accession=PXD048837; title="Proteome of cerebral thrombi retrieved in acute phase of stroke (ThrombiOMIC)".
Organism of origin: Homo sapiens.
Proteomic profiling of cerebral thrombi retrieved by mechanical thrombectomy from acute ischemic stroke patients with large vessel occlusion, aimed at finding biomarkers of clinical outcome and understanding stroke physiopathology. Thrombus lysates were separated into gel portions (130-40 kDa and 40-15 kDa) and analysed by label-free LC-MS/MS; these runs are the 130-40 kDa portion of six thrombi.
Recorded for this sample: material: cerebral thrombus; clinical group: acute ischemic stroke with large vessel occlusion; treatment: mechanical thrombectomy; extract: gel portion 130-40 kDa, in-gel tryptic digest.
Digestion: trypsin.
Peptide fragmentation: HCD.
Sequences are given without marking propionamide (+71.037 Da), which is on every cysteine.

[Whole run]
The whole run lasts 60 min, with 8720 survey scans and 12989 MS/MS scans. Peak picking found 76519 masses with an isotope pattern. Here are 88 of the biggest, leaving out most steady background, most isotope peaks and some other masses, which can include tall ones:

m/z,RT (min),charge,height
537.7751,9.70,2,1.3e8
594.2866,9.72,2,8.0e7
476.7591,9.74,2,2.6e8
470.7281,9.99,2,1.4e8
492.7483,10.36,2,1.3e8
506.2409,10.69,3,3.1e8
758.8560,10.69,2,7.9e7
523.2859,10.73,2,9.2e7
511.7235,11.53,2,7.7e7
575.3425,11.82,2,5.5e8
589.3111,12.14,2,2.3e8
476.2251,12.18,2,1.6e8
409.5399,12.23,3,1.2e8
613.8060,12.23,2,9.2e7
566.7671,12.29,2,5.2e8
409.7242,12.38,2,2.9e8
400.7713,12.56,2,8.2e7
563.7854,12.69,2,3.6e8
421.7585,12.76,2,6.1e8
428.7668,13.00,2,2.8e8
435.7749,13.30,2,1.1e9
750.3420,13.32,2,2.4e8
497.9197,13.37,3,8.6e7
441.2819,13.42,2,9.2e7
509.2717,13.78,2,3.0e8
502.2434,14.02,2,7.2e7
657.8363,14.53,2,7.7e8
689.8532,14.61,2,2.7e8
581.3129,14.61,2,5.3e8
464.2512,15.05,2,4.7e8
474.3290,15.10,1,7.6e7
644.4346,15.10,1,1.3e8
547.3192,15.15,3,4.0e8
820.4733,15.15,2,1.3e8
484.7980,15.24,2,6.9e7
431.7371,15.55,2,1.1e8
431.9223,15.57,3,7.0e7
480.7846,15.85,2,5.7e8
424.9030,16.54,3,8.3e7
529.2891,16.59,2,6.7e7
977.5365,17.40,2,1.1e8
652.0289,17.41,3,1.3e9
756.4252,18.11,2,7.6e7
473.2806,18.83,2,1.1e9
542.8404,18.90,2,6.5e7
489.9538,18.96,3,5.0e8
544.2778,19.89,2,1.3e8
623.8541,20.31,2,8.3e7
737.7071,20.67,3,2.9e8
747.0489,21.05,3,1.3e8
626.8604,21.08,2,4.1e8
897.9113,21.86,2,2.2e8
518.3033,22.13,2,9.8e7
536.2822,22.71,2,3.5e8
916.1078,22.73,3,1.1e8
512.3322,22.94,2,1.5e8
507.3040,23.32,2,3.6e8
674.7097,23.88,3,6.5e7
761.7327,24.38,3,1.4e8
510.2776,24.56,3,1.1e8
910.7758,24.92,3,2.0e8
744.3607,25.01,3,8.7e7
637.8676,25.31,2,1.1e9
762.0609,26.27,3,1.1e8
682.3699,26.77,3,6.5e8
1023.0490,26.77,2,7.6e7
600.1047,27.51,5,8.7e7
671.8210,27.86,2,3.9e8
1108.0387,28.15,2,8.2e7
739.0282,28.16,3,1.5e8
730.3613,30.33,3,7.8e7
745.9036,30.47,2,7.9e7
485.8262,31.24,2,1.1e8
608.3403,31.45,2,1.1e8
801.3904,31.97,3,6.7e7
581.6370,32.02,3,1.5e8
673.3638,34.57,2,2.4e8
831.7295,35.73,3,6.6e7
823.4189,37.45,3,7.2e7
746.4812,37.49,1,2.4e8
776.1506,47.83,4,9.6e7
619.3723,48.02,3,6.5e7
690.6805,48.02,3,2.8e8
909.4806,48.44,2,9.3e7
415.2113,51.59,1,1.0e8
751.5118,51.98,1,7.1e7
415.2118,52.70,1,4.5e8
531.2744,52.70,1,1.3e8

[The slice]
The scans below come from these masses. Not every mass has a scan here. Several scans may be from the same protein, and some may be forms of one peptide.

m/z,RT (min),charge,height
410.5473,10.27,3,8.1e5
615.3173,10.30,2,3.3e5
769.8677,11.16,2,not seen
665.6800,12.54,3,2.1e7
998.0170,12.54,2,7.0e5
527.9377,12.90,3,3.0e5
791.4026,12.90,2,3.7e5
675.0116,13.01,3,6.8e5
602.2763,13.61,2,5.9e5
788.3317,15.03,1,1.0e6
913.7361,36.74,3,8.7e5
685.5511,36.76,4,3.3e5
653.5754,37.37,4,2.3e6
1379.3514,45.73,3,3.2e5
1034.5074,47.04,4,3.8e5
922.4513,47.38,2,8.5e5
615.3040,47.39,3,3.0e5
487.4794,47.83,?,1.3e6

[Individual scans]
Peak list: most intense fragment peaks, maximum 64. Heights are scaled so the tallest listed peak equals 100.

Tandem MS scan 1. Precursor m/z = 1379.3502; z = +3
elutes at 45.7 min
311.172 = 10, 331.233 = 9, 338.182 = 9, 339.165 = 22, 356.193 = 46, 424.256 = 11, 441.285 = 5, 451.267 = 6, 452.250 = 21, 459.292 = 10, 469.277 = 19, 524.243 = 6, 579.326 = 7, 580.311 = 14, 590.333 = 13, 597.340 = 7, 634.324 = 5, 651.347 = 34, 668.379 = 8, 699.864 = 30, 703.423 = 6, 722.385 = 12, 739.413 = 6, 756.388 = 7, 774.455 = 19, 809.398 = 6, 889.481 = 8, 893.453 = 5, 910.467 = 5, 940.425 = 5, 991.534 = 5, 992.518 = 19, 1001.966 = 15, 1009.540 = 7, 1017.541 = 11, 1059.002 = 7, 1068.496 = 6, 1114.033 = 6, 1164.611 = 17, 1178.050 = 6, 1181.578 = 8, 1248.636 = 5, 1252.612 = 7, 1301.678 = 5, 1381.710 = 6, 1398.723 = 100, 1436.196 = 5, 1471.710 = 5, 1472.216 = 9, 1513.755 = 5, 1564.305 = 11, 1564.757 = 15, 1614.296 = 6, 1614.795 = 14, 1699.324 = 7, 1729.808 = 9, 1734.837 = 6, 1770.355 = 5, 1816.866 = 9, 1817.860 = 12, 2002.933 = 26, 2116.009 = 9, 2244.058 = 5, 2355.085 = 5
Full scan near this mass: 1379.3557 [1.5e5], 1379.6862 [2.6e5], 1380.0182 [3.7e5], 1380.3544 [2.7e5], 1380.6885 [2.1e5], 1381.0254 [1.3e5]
Labelled peaks:
1398.723  y12
356.193  b3
651.347  y11^2
699.864  y12^2
2002.933  y18
339.165  b3-NH3
452.250  b4-NH3
992.518  b10-NH3
469.277  b4
774.455  y7
1164.611  y10
1001.966  y18^2
1614.795  y14
580.311  b5-NH3
590.333  y5
722.385  b7-NH3
1817.860  y16 iso1
1017.541  y9
459.292  y4
338.182  b3-H2O
1472.216  y27^2 iso1
2116.009  y19
1816.866  y16
1729.808  y15
331.233  y3
668.379  b6
889.481  y8
1699.324  y32^2
579.326  b5-H2O
1009.540  b10
597.340  b5
703.423  y6
451.267  b4-H2O
739.413  b7
1381.710  y12-NH3
1178.050  y21-NH3^2
1734.837  y33^2
1114.033  y20-NH3^2
893.453  b9-NH3
1436.196  y26^2
910.467  b9
1513.755  y13
1248.636  b13-NH3
991.534  b10-H2O
2244.058  y20
1301.678  y11
1770.355  y34^2
441.285  y4-H2O
1471.710  y27^2
2355.085  y21-NH3
Top candidate: QNLLQAAGNVGQASGELLQQIGESDTDPHFQDALMQLAK [0.99]
Protein: Talin-1 (TLN1, Q9Y490)

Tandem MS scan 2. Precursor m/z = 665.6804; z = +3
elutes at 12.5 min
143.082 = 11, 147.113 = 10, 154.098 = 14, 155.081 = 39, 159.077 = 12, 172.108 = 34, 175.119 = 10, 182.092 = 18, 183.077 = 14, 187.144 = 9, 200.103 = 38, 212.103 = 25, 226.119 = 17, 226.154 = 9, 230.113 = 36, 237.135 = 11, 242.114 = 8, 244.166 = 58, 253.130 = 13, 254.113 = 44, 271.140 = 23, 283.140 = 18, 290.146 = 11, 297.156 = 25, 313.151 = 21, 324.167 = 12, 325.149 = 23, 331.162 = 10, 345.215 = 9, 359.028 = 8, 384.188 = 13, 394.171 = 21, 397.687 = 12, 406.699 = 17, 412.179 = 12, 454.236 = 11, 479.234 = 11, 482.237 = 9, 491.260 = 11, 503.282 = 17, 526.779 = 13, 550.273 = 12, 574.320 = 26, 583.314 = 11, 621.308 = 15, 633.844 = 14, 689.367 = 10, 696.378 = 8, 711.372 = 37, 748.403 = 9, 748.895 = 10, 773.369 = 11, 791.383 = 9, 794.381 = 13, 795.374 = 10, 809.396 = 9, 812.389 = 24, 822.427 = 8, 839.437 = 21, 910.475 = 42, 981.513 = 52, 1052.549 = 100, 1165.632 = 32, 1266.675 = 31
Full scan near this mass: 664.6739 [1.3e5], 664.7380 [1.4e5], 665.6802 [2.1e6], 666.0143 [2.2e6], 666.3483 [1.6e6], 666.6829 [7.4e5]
Labelled peaks:
1052.549  y11
244.166  y2
981.513  y10
254.113  b3-NH3
910.475  y9
200.103  b2
711.372  y7
230.113  internal-TQ
172.108  a2
1165.632  y12
1266.675  y13
574.320  y6
212.103  internal-TQ-H2O
812.389  b9-H2O
325.149  b4-NH3
271.140  b3
313.151  internal-TQT-H2O
839.437  y8
182.092  b2-H2O
503.282  y5
183.077  b2-NH3
633.844  y13^2
526.779  y11^2
253.130  b3-H2O
412.179  b5-NH3
324.167  b4-H2O
159.077  internal-AS
583.314  y12^2
491.260  y10^2
143.082  internal-AA
331.162  internal-TQT
147.113  y1
689.367  y14-NH3^2
226.154  y2-H2O
482.237  b6-H2O
345.215  y3
748.403  y15^2
Top candidate: QAAASATQTIAAAQHAASTPK [0.99]
Protein: Talin-1 (TLN1, Q9Y490)

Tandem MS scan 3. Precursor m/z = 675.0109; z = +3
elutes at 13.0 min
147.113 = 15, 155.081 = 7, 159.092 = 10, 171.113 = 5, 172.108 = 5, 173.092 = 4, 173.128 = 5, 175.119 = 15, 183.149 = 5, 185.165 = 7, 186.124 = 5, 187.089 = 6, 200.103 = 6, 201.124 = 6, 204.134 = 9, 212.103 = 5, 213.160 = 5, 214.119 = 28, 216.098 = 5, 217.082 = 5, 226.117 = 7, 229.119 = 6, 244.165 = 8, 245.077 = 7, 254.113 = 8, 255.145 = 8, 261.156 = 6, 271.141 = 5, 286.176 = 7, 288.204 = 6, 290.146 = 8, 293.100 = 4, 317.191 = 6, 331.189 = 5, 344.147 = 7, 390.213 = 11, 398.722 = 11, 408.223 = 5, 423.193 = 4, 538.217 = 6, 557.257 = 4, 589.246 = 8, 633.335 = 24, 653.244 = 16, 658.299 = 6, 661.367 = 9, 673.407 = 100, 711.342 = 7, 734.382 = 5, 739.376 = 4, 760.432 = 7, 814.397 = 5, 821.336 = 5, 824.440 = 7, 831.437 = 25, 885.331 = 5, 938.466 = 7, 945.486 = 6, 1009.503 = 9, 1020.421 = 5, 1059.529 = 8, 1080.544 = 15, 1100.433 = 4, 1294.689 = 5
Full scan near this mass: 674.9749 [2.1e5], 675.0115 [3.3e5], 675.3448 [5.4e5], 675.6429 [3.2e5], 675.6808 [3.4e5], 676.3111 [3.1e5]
Labelled peaks:
1080.544  y11
147.113  y1
1009.503  y10
244.165  y2
254.113  b3-NH3
711.342  b8-H2O
938.466  y9
200.103  b2
172.108  a2
271.141  b3
1294.689  y13
739.376  y7
Top candidate: QAAASATQTIAAAQHAAS[Formyl]TPK [0.25]; else QAAASATQTIAAAQHAAST[Formyl]PK [0.10]
Protein: Talin-1 (TLN1, Q9Y490), if the peptide is right

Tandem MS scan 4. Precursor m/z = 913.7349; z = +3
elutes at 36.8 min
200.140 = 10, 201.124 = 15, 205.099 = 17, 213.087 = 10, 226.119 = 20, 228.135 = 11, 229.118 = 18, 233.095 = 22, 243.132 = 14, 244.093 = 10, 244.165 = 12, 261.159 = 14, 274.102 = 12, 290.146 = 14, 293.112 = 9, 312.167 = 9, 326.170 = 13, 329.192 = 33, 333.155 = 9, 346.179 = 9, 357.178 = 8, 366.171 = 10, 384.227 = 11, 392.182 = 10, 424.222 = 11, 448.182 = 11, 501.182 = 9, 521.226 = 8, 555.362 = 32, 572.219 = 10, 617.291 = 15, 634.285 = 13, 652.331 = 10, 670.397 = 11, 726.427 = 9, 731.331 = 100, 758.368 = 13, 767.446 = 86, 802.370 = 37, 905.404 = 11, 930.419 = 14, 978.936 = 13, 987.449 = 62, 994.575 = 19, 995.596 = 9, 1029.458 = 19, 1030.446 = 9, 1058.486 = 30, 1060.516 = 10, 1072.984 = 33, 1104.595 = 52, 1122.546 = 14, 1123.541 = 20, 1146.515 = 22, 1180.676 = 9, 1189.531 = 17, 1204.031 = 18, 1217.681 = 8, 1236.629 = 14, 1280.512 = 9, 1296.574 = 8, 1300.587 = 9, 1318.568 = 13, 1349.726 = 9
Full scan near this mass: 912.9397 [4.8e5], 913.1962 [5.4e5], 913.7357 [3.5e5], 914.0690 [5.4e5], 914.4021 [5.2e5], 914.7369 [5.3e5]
Labelled peaks:
731.331  y6
987.449  y9
802.370  y7
1072.984  y20^2
1058.486  y10
1146.515  y21^2
1029.458  y19^2
1204.031  y22^2
205.099  b2
1189.531  y11
290.146  y2
930.419  y8
243.132  internal-LE
261.159  internal-FL
634.285  y5
978.936  y18^2
905.404  y17^2
228.135  internal-AGV
448.182  b4
366.171  y6^2
244.093  internal-QD
333.155  b3
1300.587  b12
521.226  y10-NH3^2
357.178  internal-EAGV
1296.574  y24^2
Top candidate: FGQDFSTFLEAGVEMAGQAPSQEDR with a sodium ion in place of a proton (+21.982 Da) (unlocalised) [0.90]
Protein: Talin-1 (TLN1, Q9Y490)

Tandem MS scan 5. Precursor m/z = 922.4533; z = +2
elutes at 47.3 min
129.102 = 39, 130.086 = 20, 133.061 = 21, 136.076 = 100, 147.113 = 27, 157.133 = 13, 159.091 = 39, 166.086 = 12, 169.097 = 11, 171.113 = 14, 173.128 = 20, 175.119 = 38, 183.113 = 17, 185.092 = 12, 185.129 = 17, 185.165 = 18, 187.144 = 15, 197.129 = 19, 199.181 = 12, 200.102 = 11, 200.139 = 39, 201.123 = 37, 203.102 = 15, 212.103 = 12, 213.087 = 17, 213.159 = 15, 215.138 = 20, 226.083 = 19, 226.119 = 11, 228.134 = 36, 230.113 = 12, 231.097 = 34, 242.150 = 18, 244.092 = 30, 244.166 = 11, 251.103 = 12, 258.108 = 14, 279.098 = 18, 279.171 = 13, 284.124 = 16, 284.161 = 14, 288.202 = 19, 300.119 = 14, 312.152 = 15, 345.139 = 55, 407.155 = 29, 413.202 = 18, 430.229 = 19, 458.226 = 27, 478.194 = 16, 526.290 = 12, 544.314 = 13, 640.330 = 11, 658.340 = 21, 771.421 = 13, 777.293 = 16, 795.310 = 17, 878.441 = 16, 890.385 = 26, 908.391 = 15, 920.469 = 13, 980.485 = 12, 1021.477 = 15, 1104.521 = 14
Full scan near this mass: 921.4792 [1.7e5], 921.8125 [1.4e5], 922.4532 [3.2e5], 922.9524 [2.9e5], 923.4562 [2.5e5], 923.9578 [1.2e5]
Labelled peaks:
136.076  Y immonium
345.139  internal-TEN
407.155  b3
458.226  internal-TENI
890.385  b8-H2O
279.098  b2
795.310  b7
478.194  b4
777.293  b7-H2O
1021.477  b9
908.391  b8
1104.521  b10-H2O
279.171  y2
166.086  y1
251.103  a2
Top candidate: YDQATDTILTVTENIF [0.99]
Protein: Talin-1 (TLN1, Q9Y490)

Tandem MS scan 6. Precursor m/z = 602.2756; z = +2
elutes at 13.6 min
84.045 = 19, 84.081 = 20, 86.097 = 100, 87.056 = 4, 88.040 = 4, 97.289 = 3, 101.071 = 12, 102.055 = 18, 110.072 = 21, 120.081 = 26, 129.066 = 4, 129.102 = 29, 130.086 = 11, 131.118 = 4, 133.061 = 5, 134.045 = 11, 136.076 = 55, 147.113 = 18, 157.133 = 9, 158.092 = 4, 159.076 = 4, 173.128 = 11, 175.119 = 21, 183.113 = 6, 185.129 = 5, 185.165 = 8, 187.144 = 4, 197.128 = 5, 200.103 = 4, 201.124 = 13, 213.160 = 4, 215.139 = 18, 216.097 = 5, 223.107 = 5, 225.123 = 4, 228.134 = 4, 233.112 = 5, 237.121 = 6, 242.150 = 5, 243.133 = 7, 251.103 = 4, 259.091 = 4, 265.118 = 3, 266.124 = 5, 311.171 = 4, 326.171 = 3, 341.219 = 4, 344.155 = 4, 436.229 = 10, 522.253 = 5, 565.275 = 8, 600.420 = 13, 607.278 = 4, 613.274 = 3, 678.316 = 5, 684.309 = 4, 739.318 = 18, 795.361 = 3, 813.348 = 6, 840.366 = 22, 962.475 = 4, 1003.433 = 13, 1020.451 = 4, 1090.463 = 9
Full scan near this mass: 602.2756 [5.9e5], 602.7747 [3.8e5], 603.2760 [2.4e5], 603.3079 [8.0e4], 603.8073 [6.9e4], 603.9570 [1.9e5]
Labelled peaks:
86.097  L/I immonium
136.076  Y immonium
120.081  F immonium
840.366  y7
175.119  y1
84.045  E-H2O immonium
739.318  y6
102.055  E immonium
201.124  b2
1003.433  y8
173.128  a2
436.229  y4
1090.463  y9
565.275  y5
183.113  b2-H2O
223.107  internal-SY-CO
158.092  y1-NH3
251.103  internal-SY
265.118  internal-YT
Top candidate: LSYTCEGGFR [0.99]
Protein: Complement factor H (CFH, P08603)

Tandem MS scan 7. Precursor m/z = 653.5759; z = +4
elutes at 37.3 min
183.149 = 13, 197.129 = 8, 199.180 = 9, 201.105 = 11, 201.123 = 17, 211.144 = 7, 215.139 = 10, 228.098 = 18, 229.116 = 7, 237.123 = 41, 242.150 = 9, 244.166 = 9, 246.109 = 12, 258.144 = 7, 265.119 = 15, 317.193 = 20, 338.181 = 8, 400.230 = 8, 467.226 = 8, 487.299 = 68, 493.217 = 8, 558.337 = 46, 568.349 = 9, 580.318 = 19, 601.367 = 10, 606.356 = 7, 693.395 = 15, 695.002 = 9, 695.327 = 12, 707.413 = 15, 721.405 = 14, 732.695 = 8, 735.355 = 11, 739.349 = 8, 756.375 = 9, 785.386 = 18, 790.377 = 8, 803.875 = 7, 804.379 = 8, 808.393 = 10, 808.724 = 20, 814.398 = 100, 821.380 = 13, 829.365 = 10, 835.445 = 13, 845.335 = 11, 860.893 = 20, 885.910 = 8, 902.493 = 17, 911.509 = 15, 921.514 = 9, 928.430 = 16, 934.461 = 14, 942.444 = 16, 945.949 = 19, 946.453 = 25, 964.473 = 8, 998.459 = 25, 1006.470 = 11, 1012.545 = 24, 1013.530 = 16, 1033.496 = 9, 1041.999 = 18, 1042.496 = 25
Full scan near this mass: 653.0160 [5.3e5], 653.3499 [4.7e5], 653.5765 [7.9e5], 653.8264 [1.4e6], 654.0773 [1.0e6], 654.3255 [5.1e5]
Labelled peaks:
487.299  y5
558.337  y6
1042.496  y20^2 iso1
317.193  y3
228.098  internal-SSA-H2O
1041.999  y20^2
942.444  y18^2
721.405  y7
835.445  y8
246.109  internal-SSA
1006.470  y19^2
829.365  y16^2
1033.496  y20-NH3^2
242.150  internal-AGI
964.473  y9
885.910  y17^2
258.144  b3
Top candidate: AVSSAIAQLLGEVAQGNENYAGIAAR plus a calcium ion in place of two protons (+37.947 Da), site not determined [0.40]
Protein: Talin-1 (TLN1, Q9Y490), if the peptide is right

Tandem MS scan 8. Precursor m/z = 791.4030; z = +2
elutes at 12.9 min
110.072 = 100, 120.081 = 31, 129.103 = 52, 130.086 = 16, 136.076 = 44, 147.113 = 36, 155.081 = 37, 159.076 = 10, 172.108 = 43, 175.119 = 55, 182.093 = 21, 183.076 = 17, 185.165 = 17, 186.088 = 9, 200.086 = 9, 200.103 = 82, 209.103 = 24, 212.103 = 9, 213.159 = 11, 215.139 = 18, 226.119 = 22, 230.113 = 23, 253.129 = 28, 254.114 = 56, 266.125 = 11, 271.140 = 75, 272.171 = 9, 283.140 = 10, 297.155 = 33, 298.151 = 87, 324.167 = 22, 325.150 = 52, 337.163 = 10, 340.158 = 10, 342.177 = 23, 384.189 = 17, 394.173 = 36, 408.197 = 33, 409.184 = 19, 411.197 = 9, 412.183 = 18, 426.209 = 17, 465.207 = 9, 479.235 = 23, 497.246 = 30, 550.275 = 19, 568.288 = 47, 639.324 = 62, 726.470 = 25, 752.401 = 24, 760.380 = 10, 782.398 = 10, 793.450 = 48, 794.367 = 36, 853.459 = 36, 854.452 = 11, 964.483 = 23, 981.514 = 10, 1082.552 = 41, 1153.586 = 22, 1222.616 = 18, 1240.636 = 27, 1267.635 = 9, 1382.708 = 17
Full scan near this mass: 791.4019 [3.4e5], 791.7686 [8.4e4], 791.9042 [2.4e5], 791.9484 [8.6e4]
Against scan 2, the neutral mass is about 413.23 Da lighter. Recurring here: scan 2's b2 and b3. Shifted by that mass: scan 2's y7 to 298.151 (y3 here), y8 to 426.209 (y4 here), y9 to 497.246 (y5 here), y10 to 568.288 (y6 here), y11 to 639.324 (y7 here).
Labelled peaks:
110.072  H immonium
298.151  y3
200.103  b2
271.140  b3
639.324  y7
254.114  b3-NH3
325.150  b4-NH3
568.288  y6
172.108  a2
1082.552  y11
853.459  y9
408.197  y4-H2O
497.246  y5
253.129  b3-H2O
1240.636  y13
752.401  y8
209.103  internal-HA
342.177  b4
964.483  y10-NH3
230.113  internal-TQ
324.167  b4-H2O
1153.586  y12
182.093  b2-H2O
409.184  y4-NH3
215.139  internal-TI
1222.616  y13-H2O
412.183  b5-NH3
183.076  b2-NH3
1382.708  y15
426.209  y4
266.125  internal-QH
782.398  p-H2O^2
337.163  internal-AQH
981.514  y10
159.076  internal-AS
411.197  b5-H2O
1267.635  b14-NH3
212.103  internal-TQ-H2O
Top candidate: QAAASATQTIAAAQHAA [0.99]
Protein: Talin-1 (TLN1, Q9Y490)

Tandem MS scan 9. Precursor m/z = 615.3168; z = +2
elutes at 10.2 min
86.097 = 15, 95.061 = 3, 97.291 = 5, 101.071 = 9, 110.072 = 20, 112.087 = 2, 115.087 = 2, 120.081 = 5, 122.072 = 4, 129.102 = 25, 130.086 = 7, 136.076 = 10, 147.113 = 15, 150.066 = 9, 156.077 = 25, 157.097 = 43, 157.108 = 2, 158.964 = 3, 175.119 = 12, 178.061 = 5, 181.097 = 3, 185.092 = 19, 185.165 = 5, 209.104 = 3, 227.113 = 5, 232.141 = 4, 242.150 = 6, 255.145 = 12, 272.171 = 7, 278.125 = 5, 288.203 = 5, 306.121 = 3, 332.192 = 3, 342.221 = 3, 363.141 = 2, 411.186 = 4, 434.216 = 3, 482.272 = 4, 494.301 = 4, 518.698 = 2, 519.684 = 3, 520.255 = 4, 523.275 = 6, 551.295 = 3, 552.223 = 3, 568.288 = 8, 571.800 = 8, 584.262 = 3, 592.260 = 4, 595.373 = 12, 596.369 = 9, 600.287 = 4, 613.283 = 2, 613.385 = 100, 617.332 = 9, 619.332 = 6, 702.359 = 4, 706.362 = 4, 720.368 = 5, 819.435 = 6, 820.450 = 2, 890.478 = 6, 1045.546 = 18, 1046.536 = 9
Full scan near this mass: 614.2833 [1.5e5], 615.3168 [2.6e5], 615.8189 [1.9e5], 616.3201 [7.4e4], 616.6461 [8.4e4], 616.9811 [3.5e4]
Labelled peaks:
157.097  a2
156.077  y1
110.072  H immonium
185.092  b2
1045.546  y10
86.097  L/I immonium
571.800  y11^2
523.275  y10^2
619.332  y6
227.113  y2
706.362  y7
482.272  y5
411.186  b4
209.104  y2-H2O
Top candidate: SPPEISHGVVAH [0.99]
Protein: Complement factor H (CFH, P08603)

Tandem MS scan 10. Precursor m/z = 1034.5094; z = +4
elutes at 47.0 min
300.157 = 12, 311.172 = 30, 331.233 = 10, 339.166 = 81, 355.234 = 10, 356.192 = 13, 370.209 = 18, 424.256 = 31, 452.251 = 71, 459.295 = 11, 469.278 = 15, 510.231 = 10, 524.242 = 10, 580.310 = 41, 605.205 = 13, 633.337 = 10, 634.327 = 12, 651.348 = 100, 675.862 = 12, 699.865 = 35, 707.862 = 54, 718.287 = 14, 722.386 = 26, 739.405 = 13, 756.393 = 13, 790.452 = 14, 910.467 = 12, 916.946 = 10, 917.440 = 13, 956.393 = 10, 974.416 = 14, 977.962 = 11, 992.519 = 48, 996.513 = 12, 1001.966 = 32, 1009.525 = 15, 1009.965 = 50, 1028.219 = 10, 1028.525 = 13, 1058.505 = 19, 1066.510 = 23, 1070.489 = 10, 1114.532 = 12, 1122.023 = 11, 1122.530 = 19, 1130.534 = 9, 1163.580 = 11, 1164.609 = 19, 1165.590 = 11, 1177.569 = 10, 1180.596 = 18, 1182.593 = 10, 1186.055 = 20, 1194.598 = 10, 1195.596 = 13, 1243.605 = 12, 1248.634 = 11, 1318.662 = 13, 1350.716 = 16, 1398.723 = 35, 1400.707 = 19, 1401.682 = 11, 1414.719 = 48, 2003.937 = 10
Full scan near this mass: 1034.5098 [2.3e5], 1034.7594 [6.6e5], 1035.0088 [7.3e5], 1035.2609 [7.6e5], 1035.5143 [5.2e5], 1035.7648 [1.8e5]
Labelled peaks:
651.348  b6
339.166  b3
452.251  b4
707.862  y12^2
1009.965  y18^2
992.519  b10
1414.719  y12
580.310  b5
424.256  a4
311.172  a3
722.386  b7
1066.510  y19^2
1186.055  y21-NH3^2
1122.530  y20-NH3^2 iso1
1180.596  y10
370.209  internal-LQQ
1350.716  y12-CH4SO
469.278  internal-NLLQ
790.452  y7
356.192  internal-VGQA
634.327  b6-NH3
300.157  internal-GEL
675.862  y12-CH4SO^2
1122.023  y20-NH3^2
459.295  y4
977.962  y18-CH4SO^2
1248.634  b13
1163.580  y10-NH3
633.337  b6-H2O
355.234  internal-LLQ
331.233  y3
1130.534  y20^2
Top candidate: [Gln->pyro-Glu]-QNLLQAAGNVGQASGELLQQIGESDTDPHFQDALM[Oxidation]QLAK [0.90]
Protein: Talin-1 (TLN1, Q9Y490)

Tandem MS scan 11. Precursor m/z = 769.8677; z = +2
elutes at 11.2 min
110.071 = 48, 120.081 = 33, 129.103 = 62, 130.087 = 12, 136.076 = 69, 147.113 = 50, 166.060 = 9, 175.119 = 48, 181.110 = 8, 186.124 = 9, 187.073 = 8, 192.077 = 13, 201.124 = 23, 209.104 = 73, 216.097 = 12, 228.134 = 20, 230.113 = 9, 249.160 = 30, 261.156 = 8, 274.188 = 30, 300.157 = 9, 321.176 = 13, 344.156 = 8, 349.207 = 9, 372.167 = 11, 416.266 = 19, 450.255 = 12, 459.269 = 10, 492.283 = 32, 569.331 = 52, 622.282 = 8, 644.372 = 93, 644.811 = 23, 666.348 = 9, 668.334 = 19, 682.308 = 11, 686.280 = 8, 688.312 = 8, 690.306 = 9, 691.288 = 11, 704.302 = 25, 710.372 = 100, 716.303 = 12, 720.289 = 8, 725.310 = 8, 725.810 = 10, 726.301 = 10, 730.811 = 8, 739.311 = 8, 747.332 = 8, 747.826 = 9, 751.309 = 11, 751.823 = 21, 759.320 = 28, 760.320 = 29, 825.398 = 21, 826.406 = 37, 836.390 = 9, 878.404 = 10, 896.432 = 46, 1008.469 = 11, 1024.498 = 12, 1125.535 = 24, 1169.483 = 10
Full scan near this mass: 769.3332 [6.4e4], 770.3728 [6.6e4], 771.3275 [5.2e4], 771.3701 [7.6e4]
Labelled peaks:
710.372  y6
136.076  Y immonium
129.103  y1-H2O
147.113  y1
896.432  y8
1125.535  y10
825.398  y7
668.334  y12-NH3^2
450.255  y4
1024.498  y9
130.087  y1-NH3
300.157  b3
349.207  y3
344.156  internal-NTQ
187.073  b2
Top candidate: ADINTQADPYTTTK [0.99]
Protein: SLAM family member 5 (CD84, Q9UIB8)

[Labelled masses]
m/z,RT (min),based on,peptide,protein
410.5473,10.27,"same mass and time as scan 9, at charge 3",SPPEISHGVVAH,CFH
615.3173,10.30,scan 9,SPPEISHGVVAH,CFH
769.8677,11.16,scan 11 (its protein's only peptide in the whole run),ADINTQADPYTTTK,CD84 (rests on one peptide)
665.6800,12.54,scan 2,QAAASATQTIAAAQHAASTPK,TLN1
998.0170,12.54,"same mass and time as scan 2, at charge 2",QAAASATQTIAAAQHAASTPK,TLN1
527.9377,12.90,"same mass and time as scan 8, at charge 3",QAAASATQTIAAAQHAA,TLN1
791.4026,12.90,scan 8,QAAASATQTIAAAQHAA,TLN1
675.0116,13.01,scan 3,QAAASATQTIAAAQHAAS[Formyl]TPK (only a guess),"TLN1, if the peptide is right"
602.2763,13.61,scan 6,LSYTCEGGFR,CFH
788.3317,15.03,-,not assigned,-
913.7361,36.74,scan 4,"FGQDFSTFLEAGVEMAGQAPSQEDR plus a sodium ion in place of a proton (+21.982 Da), site not determined",TLN1
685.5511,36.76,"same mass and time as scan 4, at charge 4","FGQDFSTFLEAGVEMAGQAPSQEDR, carrying a sodium ion in place of a proton (+21.982 Da) at an undetermined site",TLN1
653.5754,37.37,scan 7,"AVSSAIAQLLGEVAQGNENYAGIAAR plus a calcium ion in place of two protons (+37.947 Da), site not determined (only a guess)","TLN1, if the peptide is right"
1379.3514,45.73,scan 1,QNLLQAAGNVGQASGELLQQIGESDTDPHFQDALMQLAK,TLN1
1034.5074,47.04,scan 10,[Gln->pyro-Glu]-QNLLQAAGNVGQASGELLQQIGESDTDPHFQDALM[Oxidation]QLAK,TLN1
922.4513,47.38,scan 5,YDQATDTILTVTENIF,TLN1
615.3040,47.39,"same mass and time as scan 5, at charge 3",YDQATDTILTVTENIF,TLN1
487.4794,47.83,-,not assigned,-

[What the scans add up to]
- Scans 1, 2, 4, 5, 8 and 10: 5 peptides of Talin-1 (TLN1, Q9Y490). These scans cover residues 635-673, 798-813, 923-943 and 1274-1298 of its 2541 residues. Scans 3 and 7 may belong here too.
- Scans 6 and 9: 2 peptides of Complement factor H (CFH, P08603). These scans cover residues 897-906 and 933-944 of its 1231 residues.